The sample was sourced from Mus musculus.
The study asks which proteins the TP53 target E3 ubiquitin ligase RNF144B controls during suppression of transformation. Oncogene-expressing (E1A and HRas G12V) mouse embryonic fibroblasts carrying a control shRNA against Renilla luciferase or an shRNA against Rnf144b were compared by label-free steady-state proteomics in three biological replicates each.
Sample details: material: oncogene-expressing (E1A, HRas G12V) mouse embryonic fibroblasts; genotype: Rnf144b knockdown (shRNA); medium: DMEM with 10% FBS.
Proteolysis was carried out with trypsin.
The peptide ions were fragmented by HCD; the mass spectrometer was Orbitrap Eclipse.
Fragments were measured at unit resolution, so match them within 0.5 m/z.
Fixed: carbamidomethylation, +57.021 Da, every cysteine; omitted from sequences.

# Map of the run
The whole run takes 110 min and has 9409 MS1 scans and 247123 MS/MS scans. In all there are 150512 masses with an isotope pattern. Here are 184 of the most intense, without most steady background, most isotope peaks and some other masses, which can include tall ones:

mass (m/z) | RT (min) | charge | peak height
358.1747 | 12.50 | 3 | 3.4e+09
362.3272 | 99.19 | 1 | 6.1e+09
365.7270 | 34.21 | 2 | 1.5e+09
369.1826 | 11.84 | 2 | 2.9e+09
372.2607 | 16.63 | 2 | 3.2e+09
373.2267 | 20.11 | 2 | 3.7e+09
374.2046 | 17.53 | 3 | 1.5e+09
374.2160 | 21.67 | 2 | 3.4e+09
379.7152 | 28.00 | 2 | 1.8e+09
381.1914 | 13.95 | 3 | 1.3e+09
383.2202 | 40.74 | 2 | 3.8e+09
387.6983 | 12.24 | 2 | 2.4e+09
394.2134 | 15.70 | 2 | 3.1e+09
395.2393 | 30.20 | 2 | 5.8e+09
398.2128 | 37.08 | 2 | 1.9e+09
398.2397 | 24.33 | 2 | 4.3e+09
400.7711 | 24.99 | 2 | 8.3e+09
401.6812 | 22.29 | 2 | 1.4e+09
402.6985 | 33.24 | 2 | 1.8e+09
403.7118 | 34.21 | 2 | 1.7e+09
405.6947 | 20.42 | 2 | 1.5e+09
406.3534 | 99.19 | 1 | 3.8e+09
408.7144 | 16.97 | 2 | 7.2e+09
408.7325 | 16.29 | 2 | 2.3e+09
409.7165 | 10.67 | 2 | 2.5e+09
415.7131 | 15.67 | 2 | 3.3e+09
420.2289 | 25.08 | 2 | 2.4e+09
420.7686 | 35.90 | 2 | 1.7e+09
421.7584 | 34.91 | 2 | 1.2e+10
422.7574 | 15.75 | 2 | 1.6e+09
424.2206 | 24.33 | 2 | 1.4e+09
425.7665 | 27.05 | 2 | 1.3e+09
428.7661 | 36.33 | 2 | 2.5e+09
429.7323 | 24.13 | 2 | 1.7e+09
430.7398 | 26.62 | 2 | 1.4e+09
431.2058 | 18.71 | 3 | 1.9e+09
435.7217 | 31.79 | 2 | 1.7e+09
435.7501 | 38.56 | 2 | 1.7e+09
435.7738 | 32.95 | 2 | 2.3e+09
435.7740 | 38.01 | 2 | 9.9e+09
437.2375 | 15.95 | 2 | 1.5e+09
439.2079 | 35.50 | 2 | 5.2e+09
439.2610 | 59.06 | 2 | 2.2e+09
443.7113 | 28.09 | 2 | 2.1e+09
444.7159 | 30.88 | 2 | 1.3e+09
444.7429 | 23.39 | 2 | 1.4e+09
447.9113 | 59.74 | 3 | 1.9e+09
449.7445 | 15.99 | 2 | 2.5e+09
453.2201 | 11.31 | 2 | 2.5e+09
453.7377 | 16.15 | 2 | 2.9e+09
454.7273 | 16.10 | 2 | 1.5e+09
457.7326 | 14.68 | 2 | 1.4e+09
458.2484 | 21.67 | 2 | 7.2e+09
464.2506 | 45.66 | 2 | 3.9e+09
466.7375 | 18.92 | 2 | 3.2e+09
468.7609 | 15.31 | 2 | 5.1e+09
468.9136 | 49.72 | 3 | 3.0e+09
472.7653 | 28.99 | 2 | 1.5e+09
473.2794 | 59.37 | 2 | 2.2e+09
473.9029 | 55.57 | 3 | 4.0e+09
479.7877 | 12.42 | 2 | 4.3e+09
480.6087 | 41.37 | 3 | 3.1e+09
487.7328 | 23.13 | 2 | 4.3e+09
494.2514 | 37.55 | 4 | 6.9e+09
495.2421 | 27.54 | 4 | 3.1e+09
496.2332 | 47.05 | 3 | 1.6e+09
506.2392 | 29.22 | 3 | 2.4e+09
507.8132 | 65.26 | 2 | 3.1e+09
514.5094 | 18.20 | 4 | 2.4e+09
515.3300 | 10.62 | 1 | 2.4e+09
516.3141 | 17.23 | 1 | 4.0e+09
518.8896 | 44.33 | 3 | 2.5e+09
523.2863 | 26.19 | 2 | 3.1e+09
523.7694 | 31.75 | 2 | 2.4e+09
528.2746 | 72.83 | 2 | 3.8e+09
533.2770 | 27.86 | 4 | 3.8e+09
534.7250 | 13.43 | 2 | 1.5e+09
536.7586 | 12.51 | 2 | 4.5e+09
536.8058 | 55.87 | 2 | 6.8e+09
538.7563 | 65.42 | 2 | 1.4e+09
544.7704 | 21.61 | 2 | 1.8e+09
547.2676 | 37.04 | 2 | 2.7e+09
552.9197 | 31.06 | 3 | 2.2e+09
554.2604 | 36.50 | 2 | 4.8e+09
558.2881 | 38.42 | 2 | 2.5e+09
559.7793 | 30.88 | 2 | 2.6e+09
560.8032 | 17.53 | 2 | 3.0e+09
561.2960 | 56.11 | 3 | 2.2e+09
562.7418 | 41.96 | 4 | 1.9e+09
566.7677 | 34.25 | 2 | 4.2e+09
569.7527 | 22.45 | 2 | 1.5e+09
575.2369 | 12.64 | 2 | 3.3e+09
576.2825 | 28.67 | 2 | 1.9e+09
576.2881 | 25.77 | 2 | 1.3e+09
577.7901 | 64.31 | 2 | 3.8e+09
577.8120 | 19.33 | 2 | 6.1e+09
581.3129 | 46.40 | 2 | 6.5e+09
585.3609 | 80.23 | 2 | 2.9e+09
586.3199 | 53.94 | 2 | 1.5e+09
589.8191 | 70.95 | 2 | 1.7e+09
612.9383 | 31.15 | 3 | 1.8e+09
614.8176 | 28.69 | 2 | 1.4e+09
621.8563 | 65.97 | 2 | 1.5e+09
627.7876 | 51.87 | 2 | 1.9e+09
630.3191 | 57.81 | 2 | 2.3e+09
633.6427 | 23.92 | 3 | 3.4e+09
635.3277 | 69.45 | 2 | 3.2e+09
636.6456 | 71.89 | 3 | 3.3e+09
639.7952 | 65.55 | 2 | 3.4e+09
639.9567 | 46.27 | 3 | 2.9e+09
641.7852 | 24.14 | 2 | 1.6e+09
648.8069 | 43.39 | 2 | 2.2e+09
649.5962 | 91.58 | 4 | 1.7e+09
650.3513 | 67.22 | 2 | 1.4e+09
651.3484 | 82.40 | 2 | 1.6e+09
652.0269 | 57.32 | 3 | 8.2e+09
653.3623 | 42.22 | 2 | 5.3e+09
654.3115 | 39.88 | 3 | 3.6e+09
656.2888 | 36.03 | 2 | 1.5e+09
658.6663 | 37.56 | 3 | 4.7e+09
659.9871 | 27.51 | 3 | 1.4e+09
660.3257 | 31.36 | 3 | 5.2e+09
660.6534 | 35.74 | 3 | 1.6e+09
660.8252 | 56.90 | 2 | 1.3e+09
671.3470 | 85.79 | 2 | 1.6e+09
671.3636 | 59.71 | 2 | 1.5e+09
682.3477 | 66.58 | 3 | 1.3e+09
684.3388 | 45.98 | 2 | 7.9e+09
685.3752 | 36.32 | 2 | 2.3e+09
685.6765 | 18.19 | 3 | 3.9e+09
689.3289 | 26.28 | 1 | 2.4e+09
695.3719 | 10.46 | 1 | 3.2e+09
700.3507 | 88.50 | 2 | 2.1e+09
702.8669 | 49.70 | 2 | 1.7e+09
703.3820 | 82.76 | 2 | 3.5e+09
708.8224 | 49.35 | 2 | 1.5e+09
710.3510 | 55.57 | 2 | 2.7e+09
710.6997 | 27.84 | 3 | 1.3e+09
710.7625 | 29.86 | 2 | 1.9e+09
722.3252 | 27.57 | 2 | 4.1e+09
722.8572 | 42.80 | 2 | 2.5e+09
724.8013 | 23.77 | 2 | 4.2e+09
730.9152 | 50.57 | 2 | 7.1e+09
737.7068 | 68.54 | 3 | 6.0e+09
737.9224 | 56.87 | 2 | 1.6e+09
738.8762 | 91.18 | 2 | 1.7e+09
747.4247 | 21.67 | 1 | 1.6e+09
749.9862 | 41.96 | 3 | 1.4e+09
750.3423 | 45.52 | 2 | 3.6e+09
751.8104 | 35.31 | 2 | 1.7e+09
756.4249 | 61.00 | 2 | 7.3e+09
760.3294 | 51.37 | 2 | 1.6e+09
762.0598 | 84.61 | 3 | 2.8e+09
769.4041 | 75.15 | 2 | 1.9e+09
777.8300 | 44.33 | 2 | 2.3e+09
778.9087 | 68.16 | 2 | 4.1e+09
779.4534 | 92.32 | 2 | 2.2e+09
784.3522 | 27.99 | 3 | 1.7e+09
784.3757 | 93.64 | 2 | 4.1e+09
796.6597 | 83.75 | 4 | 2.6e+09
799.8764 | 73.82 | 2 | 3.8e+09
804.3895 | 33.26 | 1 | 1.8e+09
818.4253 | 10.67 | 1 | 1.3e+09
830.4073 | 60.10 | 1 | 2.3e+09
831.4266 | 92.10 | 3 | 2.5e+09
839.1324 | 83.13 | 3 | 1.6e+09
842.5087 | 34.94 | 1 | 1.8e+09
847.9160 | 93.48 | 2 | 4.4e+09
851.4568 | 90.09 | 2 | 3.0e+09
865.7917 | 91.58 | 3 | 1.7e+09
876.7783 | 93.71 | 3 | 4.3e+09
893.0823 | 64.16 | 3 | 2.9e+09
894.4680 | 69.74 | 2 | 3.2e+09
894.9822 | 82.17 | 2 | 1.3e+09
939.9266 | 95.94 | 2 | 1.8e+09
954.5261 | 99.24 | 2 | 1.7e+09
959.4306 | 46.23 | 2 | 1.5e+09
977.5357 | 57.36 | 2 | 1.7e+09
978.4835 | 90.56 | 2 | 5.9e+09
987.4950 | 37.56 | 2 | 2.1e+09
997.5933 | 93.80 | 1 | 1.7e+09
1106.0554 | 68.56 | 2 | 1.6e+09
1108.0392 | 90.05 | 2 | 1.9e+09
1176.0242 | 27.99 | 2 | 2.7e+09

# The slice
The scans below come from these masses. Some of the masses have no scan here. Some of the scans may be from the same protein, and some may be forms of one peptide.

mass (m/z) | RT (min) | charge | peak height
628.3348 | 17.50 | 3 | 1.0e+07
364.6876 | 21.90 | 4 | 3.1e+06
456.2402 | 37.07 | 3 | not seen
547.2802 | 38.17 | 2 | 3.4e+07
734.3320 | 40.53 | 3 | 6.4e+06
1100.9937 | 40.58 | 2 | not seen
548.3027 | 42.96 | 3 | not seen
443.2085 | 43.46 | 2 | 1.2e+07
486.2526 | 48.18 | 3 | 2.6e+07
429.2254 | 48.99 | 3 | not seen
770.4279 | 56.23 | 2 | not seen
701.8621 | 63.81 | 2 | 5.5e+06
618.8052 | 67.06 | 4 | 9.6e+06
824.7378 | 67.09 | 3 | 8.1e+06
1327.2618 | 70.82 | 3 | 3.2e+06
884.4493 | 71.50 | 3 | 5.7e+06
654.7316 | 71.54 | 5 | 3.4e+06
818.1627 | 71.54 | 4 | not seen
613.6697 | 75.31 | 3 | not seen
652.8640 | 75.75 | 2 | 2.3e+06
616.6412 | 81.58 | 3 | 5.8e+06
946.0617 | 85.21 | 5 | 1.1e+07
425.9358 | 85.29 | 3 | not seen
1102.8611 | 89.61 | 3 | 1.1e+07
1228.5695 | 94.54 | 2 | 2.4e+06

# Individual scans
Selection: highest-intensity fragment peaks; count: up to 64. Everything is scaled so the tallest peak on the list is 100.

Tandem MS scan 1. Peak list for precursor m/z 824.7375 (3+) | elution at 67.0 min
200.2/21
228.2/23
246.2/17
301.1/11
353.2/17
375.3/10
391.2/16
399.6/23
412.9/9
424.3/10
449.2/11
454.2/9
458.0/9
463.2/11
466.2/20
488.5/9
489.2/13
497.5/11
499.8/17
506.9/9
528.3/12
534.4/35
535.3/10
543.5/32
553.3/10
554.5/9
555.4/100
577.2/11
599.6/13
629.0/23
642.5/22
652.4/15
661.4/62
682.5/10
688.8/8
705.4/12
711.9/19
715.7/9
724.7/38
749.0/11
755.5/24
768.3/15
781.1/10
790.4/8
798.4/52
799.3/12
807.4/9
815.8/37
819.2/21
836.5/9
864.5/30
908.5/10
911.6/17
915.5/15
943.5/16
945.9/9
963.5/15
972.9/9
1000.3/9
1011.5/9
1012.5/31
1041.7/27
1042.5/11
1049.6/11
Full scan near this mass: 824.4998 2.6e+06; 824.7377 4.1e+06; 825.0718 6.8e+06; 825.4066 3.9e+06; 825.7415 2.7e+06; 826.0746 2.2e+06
Peak assignments:
246.2 y2 +VK
375.3 y3 +E
661.4 y6 +GND
798.4 y7 +H
911.6 y8 +I
1012.5 y9 +T
555.4 y10^2 +P
629.0 y11^2 +F
1041.7 y18^2
228.2 b2 +NL
391.2 b3 +Y
528.3 b4 +H
642.5 b5 +N
755.5 b6 +L
915.5 b7 +C
682.5 b11^2
1049.6 b18^2
200.2 a2
799.3 y7 iso1
Match: NLYHNLCTSLFPTIHGNDEVK
Probability correct: 99%
From: DNA replication licensing factor MCM6 (Mcm6, P97311)

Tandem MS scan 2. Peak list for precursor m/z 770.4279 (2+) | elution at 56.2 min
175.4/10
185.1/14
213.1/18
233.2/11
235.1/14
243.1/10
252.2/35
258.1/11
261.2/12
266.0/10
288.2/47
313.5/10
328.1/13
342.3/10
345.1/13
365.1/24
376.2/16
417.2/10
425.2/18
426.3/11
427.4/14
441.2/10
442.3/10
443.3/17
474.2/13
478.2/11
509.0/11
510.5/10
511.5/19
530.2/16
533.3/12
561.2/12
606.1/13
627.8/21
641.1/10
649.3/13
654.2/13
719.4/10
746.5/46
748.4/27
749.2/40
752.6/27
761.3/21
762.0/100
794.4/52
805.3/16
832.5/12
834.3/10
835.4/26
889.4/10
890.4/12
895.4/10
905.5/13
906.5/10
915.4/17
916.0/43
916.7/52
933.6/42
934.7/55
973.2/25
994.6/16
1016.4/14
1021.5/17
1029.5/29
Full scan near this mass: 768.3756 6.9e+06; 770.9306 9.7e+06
Peak assignments:
288.2 y2 +LR
417.2 y3 +E
746.5 y6 +TVE
1029.5 y9 +PAD
511.5 b5
794.4 b8 +PAD
895.4 b9 +T
994.6 b10 +V
761.3 precursor-H2O^2
Match: RGIALPADTVEELR
Probability correct: 99%
From: Adenosine deaminase (Ada, P03958)

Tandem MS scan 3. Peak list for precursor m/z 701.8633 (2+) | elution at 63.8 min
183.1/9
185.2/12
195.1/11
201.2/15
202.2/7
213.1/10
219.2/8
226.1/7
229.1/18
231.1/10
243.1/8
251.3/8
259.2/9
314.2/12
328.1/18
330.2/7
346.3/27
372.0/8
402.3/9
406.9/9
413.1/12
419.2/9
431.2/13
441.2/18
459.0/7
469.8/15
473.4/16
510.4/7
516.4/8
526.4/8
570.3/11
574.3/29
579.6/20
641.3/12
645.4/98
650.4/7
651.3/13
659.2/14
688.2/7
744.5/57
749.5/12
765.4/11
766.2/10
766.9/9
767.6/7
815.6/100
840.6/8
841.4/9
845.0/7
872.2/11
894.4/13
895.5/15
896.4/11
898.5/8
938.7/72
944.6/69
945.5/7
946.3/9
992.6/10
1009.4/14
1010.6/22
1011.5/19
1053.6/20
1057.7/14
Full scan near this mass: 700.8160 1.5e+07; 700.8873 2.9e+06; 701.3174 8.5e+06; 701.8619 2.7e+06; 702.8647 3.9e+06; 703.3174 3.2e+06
Peak assignments:
402.3 y3 +VQR
473.4 y4 +A
574.3 y5 +T
645.4 y6 +A
744.5 y7 +V
815.6 y8 +A
944.6 y9 +E
1057.7 y10 +L
231.1 b2 +ET
346.3 b3 +D
213.1 b2-H2O
328.1 b3-H2O
570.3 b5-H2O
641.3 b6-H2O
431.2 a4
945.5 y9 iso1
Match: ETDLEAVATAVQR
Probability correct: 99%
From: Exocyst complex component 3 (Exoc3, Q6KAR6)

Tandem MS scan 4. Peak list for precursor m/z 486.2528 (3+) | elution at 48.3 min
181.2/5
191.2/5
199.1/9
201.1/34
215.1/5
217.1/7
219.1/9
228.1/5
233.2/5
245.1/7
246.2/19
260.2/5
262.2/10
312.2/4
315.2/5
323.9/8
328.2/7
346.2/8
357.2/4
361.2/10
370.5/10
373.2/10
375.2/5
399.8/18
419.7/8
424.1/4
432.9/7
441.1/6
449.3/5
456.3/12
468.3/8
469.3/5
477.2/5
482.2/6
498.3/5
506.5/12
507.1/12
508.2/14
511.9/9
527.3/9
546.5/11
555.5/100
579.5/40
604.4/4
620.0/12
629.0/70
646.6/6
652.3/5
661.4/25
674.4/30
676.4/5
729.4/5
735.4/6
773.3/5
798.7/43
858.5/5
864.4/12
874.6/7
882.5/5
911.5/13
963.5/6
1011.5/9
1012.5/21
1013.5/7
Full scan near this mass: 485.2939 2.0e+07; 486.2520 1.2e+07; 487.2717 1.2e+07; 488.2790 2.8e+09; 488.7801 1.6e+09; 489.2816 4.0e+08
Against scan 1, the neutral mass is about 1015.45 Da lighter. The peaks in common include scan 1's y2, y3, y6, y7, y8, y9, y10^2 and y11^2.
Peak assignments:
246.2 y2 +VK
375.2 y3 +E
604.4 y5 +ND
661.4 y6 +G
798.7 y7 +H
399.8 y7^2
911.5 y8 +I
456.3 y8^2
1012.5 y9 +T
507.1 y9^2
555.5 y10^2 +P
629.0 y11^2 +F
419.7 y11^3
201.1 b2 +SL
357.2 y3-H2O
620.0 y11-H2O^2
546.5 b5 or y10-H2O^2
1013.5 y9 iso1
Match: SLFPTIHGNDEVK
Probability correct: 99%
From: DNA replication licensing factor MCM6 (Mcm6, P97311)

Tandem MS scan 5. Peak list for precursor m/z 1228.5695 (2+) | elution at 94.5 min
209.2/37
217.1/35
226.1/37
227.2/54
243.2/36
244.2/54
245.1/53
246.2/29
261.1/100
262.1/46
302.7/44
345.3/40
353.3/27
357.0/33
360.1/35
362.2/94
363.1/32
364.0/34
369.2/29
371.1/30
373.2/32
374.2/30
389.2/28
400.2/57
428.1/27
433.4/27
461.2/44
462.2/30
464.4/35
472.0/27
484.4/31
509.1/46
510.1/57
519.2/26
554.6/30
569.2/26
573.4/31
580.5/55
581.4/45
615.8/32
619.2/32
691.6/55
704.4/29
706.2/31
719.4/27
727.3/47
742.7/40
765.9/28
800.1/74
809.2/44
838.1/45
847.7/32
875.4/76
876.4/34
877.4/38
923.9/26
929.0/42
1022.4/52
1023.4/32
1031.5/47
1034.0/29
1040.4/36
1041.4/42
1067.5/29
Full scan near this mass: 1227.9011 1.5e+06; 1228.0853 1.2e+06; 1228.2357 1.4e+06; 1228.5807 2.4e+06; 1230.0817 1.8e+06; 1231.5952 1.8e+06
Peak assignments:
261.1 y2 +NK
362.2 y3 +T
509.1 y4 +F
727.3 y6 +FA
472.0 b4
243.2 y2-H2O
373.2 a3
719.4 a7
363.1 y3 iso1
Match: RQ(+0.98)DATSSEFDPFFSLFAFTNK
Probability correct: 25%
Close rivals: RQDATSSEFDPFFSLFAFTNK as its M+1 isotope, 25%; RQDATSSEFDPFFSLFAFTN(+0.98)K, 15%
From: Elongator complex protein 2 (Elp2, Q91WG4), if the peptide is right

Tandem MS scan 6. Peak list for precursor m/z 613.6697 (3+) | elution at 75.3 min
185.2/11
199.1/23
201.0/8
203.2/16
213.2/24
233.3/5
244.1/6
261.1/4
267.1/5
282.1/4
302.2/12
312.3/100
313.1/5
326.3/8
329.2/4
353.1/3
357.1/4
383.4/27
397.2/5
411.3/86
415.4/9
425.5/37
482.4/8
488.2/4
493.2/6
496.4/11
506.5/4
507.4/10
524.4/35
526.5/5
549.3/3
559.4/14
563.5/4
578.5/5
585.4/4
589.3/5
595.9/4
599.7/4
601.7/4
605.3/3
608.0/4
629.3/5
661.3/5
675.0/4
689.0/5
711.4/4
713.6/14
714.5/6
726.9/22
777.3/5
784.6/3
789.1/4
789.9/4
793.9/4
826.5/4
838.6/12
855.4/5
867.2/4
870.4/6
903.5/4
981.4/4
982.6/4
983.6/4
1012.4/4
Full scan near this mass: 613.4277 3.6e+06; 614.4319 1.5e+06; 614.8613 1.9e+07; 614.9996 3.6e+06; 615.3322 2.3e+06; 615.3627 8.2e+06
Peak assignments:
585.4 y5
713.6 y7 +GA
826.5 y8 +I
482.4 y9^2 +H
559.4 y15^3
261.1 b2 +YP
1012.4 b8
563.5 b9^2 +I
714.5 y7 iso1
Match: YPDIRDDHIGALLALR as its M+1 isotope
Probability correct: 50%
From: Exocyst complex component 3 (Exoc3, Q6KAR6), if the peptide is right

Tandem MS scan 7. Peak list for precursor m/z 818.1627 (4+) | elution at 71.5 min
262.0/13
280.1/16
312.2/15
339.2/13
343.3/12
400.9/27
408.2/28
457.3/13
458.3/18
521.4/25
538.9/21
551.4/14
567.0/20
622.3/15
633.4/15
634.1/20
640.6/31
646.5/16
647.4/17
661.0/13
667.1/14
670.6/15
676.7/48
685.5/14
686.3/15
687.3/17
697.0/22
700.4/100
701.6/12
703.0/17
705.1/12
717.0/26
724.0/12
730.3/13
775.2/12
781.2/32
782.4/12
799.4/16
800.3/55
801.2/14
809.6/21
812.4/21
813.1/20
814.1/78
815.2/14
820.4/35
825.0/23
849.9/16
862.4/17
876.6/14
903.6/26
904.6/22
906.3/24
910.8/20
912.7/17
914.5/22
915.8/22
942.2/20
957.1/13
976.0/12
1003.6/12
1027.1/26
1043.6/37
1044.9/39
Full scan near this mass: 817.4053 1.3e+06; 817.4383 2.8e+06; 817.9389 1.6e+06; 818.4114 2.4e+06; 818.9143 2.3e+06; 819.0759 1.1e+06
Peak assignments:
685.5 y5
800.3 y6 +D
976.0 y17^2
1044.9 y18^2 +H
799.4 b7
912.7 b8 +L
717.0 b13^2
781.2 b14^2 +Q
906.3 b16^2 +HL
676.7 b18^3 +SE
700.4 b19^3 +A
814.1 precursor-H2O^4
801.2 y6 iso1
Match: RVEELGDLAQAHIQHLSEAAGEDDHFLIR
Probability correct: 99%
From: RAB7A-interacting MON1-CCZ1 complex subunit 1 (Rimoc1, Q8BR90)

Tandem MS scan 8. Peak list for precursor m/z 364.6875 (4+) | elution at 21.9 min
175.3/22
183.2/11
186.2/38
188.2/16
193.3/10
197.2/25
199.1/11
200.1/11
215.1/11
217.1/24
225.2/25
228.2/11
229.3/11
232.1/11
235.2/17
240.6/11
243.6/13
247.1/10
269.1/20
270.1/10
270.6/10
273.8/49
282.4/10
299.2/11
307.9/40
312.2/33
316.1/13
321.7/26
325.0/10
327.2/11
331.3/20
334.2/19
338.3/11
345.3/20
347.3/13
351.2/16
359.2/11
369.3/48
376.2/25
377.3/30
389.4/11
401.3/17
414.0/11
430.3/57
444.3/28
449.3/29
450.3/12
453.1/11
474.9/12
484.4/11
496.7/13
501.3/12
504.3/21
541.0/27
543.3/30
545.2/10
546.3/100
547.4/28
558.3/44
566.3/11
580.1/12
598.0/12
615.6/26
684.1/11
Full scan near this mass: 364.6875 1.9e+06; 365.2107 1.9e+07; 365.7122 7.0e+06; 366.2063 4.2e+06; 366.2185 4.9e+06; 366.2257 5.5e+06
Peak assignments:
175.3 y1 +R
312.2 y2 +H
449.3 y3 +H
546.3 y4 +P
273.8 y4^2
496.7 y8^2
377.3 y9^3 +H
228.2 b2 +LN
327.2 b3 +V
504.3 b9^2
450.3 y3 iso1
547.4 y4 iso1
Match: LNVHMDSIPHHR
Probability correct: 80%
From: Thioredoxin reductase-like selenoprotein T (Selenot, P62342), if the peptide is right

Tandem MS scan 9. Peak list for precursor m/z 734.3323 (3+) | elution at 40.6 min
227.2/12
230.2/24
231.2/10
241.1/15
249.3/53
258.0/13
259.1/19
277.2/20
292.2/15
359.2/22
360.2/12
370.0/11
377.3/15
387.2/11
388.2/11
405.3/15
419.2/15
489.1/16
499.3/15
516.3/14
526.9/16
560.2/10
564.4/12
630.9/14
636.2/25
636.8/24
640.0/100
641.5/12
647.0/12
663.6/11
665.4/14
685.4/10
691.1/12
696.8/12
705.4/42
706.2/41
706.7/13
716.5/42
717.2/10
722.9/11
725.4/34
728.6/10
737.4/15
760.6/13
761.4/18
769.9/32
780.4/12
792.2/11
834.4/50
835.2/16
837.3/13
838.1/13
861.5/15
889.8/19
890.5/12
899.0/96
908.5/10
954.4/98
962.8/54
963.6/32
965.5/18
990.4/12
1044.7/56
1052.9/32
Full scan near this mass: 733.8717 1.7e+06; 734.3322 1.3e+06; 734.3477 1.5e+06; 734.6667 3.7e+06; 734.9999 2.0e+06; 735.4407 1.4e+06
Peak assignments:
564.4 y4
780.4 y6 +SE
908.5 y8 +AG
965.5 y9 +G
526.9 y10^2 +S
640.0 y12^2 +PE
705.4 y13^2 +M
769.9 y14^2 +E
834.4 y15^2 +E
899.0 y16^2 +E
962.8 y17^2 +Q
1044.7 y18^2 +Y
277.2 b2 +IY
405.3 b3 +Q
792.2 b6 +EEE
387.2 b3-H2O
388.2 b3-NH3
516.3 b4-H2O
249.3 a2
377.3 a3
728.6 precursor-H2O^3
Match: IYQEEEMPESGAGSEFNRK
Probability correct: 99%
From: General transcription factor IIF subunit 1 (Gtf2f1, Q3THK3)

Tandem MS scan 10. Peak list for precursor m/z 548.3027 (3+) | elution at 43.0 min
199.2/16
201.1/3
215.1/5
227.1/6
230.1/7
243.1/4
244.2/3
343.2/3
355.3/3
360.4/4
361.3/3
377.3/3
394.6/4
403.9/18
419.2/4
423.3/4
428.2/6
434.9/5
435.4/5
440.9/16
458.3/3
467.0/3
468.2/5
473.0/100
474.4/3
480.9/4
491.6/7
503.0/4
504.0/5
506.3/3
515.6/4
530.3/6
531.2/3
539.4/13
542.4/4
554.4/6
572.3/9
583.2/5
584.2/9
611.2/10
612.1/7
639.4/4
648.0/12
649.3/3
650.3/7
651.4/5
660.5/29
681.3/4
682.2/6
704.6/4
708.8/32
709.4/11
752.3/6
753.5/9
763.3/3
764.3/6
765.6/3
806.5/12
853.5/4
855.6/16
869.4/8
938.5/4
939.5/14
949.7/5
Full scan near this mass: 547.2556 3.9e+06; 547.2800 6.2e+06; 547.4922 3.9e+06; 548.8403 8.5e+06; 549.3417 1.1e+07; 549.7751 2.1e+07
Peak assignments:
572.3 y5
709.4 y6 +H
806.5 y7 +P
403.9 y7^2
660.5 y12^2
440.9 y12^3
708.8 y13^2 +P
473.0 y13^3
765.6 y14^2 +L
227.1 b2 +LL
419.2 b8^2
199.2 a2
Match: LLPPDATEPHGQLVR
Probability correct: 99%
From: Carbonyl reductase [NADPH] 3 (Cbr3, Q8K354)

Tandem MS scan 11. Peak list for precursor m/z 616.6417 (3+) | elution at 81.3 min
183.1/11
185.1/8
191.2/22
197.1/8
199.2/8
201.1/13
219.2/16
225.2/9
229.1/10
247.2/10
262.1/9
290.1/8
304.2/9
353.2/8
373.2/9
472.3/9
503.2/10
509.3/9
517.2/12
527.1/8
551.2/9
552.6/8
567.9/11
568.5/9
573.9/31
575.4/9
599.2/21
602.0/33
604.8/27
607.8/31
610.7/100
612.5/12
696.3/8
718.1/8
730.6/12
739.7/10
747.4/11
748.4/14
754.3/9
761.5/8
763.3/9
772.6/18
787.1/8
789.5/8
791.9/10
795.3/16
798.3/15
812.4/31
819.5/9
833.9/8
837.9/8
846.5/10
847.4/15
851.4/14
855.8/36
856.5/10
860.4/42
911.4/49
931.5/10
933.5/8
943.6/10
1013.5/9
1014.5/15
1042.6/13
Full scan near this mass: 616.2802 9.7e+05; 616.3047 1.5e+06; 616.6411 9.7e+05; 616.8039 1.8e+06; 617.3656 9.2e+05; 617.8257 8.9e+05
Peak assignments:
772.6 y7
219.2 b2 +MS
290.1 b3 +A
933.5 b10
851.4 b18^2
201.1 b2-H2O
191.2 a2
262.1 a3
503.2 b16^3 or b11^2
602.0 b14^2 or b7
610.7 precursor-H2O^3
Match: MSAPAGSPHPAAGARM(+15.99)PPK as its M+1 isotope
Probability correct: 50%
From: SEC24 homolog B, COPII coat complex component (Sec24b, Q80ZX0), if the peptide is right

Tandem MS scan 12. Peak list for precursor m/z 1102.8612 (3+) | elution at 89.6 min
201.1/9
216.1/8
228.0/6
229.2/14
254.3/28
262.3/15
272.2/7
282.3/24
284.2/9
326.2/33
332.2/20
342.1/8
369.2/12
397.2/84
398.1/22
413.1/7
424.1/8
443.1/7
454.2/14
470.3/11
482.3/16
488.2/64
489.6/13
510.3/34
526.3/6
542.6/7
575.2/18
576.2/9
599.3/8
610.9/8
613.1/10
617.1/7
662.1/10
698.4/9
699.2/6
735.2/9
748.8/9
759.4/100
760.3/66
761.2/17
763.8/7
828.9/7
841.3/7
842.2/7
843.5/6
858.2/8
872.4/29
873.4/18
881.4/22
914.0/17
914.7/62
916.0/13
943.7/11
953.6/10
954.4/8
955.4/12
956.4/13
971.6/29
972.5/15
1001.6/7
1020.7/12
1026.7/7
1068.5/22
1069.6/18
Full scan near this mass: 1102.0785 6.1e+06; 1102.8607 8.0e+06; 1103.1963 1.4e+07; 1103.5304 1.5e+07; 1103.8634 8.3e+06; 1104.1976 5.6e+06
Peak assignments:
488.2 y4
575.2 y5 +S
759.4 y7 +PS
872.4 y8 +L
914.0 y17^2
229.2 b2 +DL
326.2 b3 +P
397.2 b4 +A
510.3 b5 +I
470.3 y4-H2O
828.9 b17-H2O^2
201.1 a2
369.2 a4
482.3 a5
398.1 b4 iso1
576.2 y5 iso1
873.4 y8 iso1
Match: DLPAIPGVTSPTSDEPPMQASQSQLPSSPEDK
Probability correct: 90%
From: Eukaryotic translation initiation factor 4E-binding protein 1 (Eif4ebp1, Q60876)

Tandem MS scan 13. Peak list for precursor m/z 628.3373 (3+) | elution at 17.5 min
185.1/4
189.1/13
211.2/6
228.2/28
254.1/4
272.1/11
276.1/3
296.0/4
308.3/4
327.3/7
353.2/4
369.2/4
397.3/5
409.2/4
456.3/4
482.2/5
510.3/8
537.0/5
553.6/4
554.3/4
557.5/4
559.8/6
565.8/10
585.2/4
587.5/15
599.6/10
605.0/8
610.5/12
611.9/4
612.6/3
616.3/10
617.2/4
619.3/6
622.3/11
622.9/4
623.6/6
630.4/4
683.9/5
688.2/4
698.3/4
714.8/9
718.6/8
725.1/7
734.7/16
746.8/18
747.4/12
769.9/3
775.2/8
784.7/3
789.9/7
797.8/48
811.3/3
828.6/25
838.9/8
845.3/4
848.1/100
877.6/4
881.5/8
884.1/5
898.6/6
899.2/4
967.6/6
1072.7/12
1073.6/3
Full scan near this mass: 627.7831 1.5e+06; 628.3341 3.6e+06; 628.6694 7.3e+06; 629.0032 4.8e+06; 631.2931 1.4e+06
Peak assignments:
272.1 y2 +PR
369.2 y3 +P
456.3 y4 +S
557.5 y5 +T
848.1 y17^2
565.8 y17^3
189.1 b2 +TS
276.1 b3 +S
714.8 b15^2
797.8 b17-H2O^2
Match: TSSLDGPAAAVLSRTSPPR
Probability correct: 90%
From: Rho GTPase-activating protein 22 (Arhgap22, Q8BL80)

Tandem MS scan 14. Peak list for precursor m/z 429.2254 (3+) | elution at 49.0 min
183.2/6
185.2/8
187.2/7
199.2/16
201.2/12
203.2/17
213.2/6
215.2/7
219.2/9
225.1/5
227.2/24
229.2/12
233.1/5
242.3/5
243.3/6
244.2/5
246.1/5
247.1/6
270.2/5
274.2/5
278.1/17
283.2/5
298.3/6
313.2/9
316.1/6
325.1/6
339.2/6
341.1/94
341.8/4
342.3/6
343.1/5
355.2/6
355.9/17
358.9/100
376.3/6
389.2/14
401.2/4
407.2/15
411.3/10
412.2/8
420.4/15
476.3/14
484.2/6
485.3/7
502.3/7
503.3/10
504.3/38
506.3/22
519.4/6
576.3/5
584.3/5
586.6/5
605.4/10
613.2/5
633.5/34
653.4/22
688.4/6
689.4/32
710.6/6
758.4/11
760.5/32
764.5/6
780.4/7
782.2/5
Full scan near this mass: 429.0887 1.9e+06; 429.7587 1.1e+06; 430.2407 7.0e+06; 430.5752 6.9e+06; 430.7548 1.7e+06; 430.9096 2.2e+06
Peak assignments:
278.1 y2 +MK
407.2 y3 +E
506.3 y4 +V
653.4 y5 +F
270.2 b2 +RI
341.1 b3 +A
504.3 b4 +Y
633.5 b5 +E
780.4 b6 +F
389.2 y3-H2O
242.3 a2
313.2 a3
476.3 a4
Match: RIAYEFVEMK
Probability correct: 99%
From: Adenosine deaminase (Ada, P03958)

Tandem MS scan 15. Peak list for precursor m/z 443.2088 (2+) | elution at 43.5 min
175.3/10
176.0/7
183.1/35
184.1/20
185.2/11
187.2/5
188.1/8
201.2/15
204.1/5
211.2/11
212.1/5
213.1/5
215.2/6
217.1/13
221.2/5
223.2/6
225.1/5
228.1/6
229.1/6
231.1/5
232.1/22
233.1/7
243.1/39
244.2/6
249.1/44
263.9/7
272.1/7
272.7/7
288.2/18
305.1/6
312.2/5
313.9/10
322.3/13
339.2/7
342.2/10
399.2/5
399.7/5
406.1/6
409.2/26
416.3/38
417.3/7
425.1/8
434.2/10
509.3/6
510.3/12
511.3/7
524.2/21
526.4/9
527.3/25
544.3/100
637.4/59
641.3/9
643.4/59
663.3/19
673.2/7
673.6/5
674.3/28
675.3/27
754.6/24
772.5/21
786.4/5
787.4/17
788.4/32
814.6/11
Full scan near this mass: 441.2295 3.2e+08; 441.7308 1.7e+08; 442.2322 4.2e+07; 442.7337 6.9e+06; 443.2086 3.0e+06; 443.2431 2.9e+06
Peak assignments: -
Match: unassigned

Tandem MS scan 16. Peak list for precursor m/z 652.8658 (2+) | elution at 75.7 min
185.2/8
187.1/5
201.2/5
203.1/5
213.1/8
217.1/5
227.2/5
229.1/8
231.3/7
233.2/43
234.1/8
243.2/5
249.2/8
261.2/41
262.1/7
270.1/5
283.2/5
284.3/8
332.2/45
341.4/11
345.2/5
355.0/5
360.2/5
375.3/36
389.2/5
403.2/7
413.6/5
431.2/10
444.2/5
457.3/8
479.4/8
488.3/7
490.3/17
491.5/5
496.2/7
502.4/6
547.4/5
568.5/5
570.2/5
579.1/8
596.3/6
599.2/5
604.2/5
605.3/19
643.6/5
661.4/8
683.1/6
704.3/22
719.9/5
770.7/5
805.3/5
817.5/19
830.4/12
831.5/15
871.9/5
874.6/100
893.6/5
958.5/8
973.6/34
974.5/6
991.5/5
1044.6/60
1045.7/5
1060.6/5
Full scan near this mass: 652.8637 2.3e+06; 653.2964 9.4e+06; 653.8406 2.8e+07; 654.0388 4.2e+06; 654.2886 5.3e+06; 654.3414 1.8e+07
Peak assignments:
261.2 y2 +NK
360.2 y3 +V
488.3 y4 +Q
973.6 y9
231.3 b2 +MV
332.2 b3 +T
490.3 b5 +SA
704.3 b7 +TI
817.5 b8 +L
1044.6 b10 +QV
243.2 y2-H2O
213.1 b2-H2O
203.1 a2
491.5 b5 iso1
974.5 y9 iso1
1045.7 b10 iso1
Match: MVTSATILQVNK
Probability correct: 99%
From: Neurotrophin-3 (Ntf3, Q3V1A4)

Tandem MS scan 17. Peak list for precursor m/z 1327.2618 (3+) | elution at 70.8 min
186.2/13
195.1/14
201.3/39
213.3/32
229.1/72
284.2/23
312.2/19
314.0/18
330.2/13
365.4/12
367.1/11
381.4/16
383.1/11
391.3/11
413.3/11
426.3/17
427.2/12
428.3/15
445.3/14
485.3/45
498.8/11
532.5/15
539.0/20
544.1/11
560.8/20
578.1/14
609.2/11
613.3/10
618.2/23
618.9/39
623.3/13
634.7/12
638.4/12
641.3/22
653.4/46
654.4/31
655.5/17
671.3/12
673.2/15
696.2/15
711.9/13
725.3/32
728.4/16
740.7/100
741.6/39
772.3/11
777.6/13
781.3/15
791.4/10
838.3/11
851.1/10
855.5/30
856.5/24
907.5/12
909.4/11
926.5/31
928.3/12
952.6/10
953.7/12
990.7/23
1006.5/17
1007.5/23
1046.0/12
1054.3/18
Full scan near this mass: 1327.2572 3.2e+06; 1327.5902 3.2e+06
Peak assignments:
485.3 y4
653.4 y6 +PA
855.5 y8 +DS
428.3 y8^2
926.5 y9 +A
532.5 y10^2 +H
560.8 y11^2 +G
229.1 b2 +VE
330.2 b3 +T
641.3 b6 +PDV
909.4 y9-NH3
312.2 b3-H2O
623.3 b6-H2O
201.3 a2
Match: VETPDVNLDQEEEIQMETDEGQGGVN(+0.98)GHADSPAPVNR as its M+2 isotope
Probability correct: 85%
From: DNA replication licensing factor MCM6 (Mcm6, P97311)

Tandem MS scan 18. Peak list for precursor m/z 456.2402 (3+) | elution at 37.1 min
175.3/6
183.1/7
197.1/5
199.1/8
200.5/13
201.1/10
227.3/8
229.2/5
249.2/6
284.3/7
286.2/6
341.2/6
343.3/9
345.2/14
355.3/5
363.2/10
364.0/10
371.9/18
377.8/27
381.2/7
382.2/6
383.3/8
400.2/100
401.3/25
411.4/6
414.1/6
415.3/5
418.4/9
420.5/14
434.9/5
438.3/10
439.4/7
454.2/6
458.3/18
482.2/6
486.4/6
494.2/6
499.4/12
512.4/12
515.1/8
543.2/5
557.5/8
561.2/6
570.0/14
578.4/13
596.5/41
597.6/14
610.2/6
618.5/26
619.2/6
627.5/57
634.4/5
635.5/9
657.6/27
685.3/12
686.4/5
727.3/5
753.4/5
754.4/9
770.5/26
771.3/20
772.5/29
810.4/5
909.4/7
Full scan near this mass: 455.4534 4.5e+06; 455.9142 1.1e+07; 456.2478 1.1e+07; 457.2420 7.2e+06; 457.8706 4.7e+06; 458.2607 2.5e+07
Peak assignments:
345.2 y3 +GLR
458.3 y4 +L
557.5 y5 +V
685.3 y6 +Q
343.3 y6^2
772.5 y7 +S
512.4 y9^2 +NH
570.0 y10^2 +D
627.5 y11^2 +D
229.2 b2 +LD
810.4 b7
596.5 b11^2
377.8 y7-H2O^2
618.5 y11-H2O^2
201.1 a2
686.4 y6 iso1
Match: LDDNHSQVLGLR
Probability correct: 99%
From: Kinetochore protein Spc25 (Spc25, Q3UA16)

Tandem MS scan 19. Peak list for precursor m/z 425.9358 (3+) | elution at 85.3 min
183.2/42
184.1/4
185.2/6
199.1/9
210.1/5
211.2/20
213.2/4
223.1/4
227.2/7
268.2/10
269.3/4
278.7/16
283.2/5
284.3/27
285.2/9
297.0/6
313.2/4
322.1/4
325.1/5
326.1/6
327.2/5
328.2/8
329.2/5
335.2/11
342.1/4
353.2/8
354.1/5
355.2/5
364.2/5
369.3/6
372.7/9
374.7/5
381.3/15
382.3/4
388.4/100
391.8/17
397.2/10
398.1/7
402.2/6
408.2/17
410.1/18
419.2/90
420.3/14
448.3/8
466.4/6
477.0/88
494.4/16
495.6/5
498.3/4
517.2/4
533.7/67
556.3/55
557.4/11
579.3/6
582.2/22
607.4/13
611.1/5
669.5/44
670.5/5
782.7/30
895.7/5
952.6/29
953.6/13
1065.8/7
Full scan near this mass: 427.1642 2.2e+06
Peak assignments:
322.1 y2 +FR
419.2 y3 +P
210.1 y3^2
556.3 y4 +H
278.7 y4^2
669.5 y5 +L
335.2 y5^2
782.7 y6 +L
391.8 y6^2
895.7 y7 +L
448.3 y7^2
952.6 y8 +G
477.0 y8^2
1065.8 y9 +L
533.7 y9^2
582.2 y10^2 +P
388.4 y10^3
211.2 b2 +LP
381.3 b4 +LG
494.4 b5 +L
607.4 b6 +L
183.2 a2
353.2 a4
382.3 b4 iso1
420.3 y3 iso1
557.4 y4 iso1
670.5 y5 iso1
953.6 y8 iso1
Match: LPLGLLLHPFR
Probability correct: 99%
From: SEC24 homolog B, COPII coat complex component (Sec24b, Q80ZX0)

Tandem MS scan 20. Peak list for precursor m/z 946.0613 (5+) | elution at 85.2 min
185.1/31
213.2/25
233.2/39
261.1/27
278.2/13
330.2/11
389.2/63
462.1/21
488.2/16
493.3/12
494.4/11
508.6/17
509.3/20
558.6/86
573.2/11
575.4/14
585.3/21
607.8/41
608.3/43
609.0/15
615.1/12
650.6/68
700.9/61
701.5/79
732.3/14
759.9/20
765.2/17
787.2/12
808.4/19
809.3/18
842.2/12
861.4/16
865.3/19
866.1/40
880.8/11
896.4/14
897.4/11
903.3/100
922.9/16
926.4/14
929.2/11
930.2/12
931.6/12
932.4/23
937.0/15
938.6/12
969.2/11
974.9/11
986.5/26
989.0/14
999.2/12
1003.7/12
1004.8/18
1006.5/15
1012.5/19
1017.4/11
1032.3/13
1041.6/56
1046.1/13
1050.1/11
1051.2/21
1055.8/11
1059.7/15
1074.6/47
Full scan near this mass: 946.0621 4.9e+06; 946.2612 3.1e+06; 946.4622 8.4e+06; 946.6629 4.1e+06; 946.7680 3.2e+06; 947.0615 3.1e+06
Peak assignments: -
Match: unassigned

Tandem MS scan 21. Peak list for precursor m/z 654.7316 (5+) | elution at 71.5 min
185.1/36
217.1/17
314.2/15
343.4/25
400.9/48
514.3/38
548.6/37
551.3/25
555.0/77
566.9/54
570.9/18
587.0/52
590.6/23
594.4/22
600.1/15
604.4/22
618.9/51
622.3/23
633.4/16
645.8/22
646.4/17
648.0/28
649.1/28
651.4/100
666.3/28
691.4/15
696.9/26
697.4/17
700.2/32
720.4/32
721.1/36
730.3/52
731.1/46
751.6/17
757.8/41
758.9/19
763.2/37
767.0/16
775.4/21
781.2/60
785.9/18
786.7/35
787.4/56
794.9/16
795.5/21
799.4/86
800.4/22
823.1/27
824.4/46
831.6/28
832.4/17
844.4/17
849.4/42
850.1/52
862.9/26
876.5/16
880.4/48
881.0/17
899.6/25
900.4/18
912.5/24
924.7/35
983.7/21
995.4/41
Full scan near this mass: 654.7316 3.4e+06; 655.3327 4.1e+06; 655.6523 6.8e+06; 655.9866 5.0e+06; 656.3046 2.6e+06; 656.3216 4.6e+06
Same neutral mass as scan 7, at another charge and at about the same time. Recurring here: scan 7's b7, b8, b14^2 and b19^3.
Peak assignments:
548.6 y4
551.3 y9^2
587.0 y10^2 +A
622.3 y11^2 +A
787.4 y14^2 +LSE
570.9 y15^3 +H
696.9 y18^3 +HIQ
720.4 y19^3 +A
763.2 y20^3 +Q
514.3 b4
314.2 b5^2 +L
799.4 b7 +GD
912.5 b8 +L
983.7 b9 +A
781.2 b14^2
849.4 b15^2 +H
566.9 b15^3
700.2 b19^3
785.9 b22^3 +AGE
666.3 b6-H2O
824.4 b23^3 or y22^3
Match: RVEELGDLAQAHIQHLSEAAGEDDHFLIR
Probability correct: 99%
From: RAB7A-interacting MON1-CCZ1 complex subunit 1 (Rimoc1, Q8BR90)

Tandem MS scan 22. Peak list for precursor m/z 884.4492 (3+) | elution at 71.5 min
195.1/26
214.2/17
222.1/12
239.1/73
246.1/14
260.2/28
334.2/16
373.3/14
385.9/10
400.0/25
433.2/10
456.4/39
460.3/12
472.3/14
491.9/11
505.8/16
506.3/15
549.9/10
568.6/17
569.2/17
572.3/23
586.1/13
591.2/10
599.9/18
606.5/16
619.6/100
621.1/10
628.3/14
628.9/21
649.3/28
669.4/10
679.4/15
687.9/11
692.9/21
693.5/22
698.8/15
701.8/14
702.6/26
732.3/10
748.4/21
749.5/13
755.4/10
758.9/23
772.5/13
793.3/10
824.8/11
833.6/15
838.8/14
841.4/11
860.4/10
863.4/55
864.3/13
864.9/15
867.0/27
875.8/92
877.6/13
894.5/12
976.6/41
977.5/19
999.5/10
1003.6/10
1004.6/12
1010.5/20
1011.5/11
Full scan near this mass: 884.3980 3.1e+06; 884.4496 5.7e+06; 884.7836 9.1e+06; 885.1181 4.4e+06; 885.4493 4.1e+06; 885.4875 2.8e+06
Peak assignments:
260.2 y2 +IK
460.3 y4 +TV
748.4 y6 +CQ
863.4 y7 +D
976.6 y8 +L
698.8 y11^2 +FLC
239.1 b2 +TH
572.3 b5 +PVH
669.4 b6 +P
456.4 b8^2 +EL
1010.5 b9 +V
505.8 b9^2
628.3 b12^2 +SGT
701.8 b13^2 +F
619.6 b12-H2O^2
864.3 y7 iso1
977.5 y8 iso1
1011.5 b9 iso1
Match: THPVHPELVSGTFLCLDCQTVIK
Probability correct: 99%
From: DNA replication licensing factor MCM6 (Mcm6, P97311)

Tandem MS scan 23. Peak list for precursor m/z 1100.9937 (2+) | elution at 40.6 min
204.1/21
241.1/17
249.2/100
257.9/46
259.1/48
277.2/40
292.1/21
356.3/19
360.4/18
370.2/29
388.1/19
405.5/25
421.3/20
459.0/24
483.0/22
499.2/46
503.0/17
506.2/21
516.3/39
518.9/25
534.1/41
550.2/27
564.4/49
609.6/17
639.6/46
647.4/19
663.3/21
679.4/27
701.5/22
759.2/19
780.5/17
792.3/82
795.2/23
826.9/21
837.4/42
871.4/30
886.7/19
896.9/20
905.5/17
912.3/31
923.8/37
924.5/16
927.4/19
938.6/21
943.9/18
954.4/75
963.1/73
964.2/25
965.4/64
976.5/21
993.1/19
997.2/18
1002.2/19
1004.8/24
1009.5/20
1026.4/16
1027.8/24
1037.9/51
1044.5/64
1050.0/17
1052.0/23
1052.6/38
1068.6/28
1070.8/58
The same neutral mass as scan 9, in a different charge state and at about the same time. Shared peaks include that scan's b2, b6, y4, y6, y9, y17^2 and y18^2.
Peak assignments:
564.4 y4
780.5 y6 +SE
837.4 y7 +G
965.4 y9 +GA
1052.6 y10 +S
963.1 y17^2
1044.5 y18^2 +Y
277.2 b2 +IY
534.1 b4 +QE
663.3 b5 +E
792.3 b6 +E
259.1 b2-H2O
388.1 b3-NH3
516.3 b4-H2O
905.5 b7-H2O
249.2 a2
506.2 a4
Match: IYQEEEMPESGAGSEFNRK
Probability correct: 99%
From: General transcription factor IIF subunit 1 (Gtf2f1, Q3THK3)

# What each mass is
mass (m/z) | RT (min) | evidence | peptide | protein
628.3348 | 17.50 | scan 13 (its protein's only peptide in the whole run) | TSSLDGPAAAVLSRTSPPR | Arhgap22 (rests on one peptide)
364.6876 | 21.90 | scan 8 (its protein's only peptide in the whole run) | LNVHMDSIPHHR (uncertain) | Selenot, if the peptide is right (rests on one peptide)
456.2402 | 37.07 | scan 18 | LDDNHSQVLGLR | Spc25
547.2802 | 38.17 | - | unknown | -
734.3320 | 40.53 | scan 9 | IYQEEEMPESGAGSEFNRK | Gtf2f1
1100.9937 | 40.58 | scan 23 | IYQEEEMPESGAGSEFNRK | Gtf2f1
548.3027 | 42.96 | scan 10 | LLPPDATEPHGQLVR | Cbr3
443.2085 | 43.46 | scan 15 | unknown | -
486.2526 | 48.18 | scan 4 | SLFPTIHGNDEVK | Mcm6
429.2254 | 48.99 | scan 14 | RIAYEFVEMK | Ada
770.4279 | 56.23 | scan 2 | RGIALPADTVEELR | Ada
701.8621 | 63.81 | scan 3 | ETDLEAVATAVQR | Exoc3
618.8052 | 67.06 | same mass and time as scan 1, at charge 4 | NLYHNLCTSLFPTIHGNDEVK | Mcm6
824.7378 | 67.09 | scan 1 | NLYHNLCTSLFPTIHGNDEVK | Mcm6
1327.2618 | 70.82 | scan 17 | VETPDVNLDQEEEIQMETDEGQGGVN(+0.98)GHADSPAPVNR as its M+2 isotope | Mcm6
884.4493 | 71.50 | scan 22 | THPVHPELVSGTFLCLDCQTVIK | Mcm6
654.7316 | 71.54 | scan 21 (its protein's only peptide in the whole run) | RVEELGDLAQAHIQHLSEAAGEDDHFLIR | Rimoc1 (rests on one peptide)
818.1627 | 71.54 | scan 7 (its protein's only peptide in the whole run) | RVEELGDLAQAHIQHLSEAAGEDDHFLIR | Rimoc1 (rests on one peptide)
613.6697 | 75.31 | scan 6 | YPDIRDDHIGALLALR as its M+1 isotope (uncertain) | Exoc3, if the peptide is right
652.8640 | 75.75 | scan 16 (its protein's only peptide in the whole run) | MVTSATILQVNK | Ntf3 (rests on one peptide)
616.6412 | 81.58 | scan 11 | MSAPAGSPHPAAGARM(+15.99)PPK as its M+1 isotope (uncertain) | Sec24b, if the peptide is right
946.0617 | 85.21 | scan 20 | unknown | -
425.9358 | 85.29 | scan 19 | LPLGLLLHPFR | Sec24b
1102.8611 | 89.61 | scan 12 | DLPAIPGVTSPTSDEPPMQASQSQLPSSPEDK | Eif4ebp1
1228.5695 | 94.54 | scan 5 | RQ(+0.98)DATSSEFDPFFSLFAFTNK (only a guess) | Elp2, if the peptide is right

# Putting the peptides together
- Scans 1, 4, 17 and 22: 4 peptides of DNA replication licensing factor MCM6 (Mcm6, P97311). These scans cover residues 144-166, 345-365 and 659-695 of its 821 residues.
- Scans 2 and 14: 2 peptides of Adenosine deaminase (Ada, P03958). These scans cover residues 34-47 and 81-90 of its 352 residues.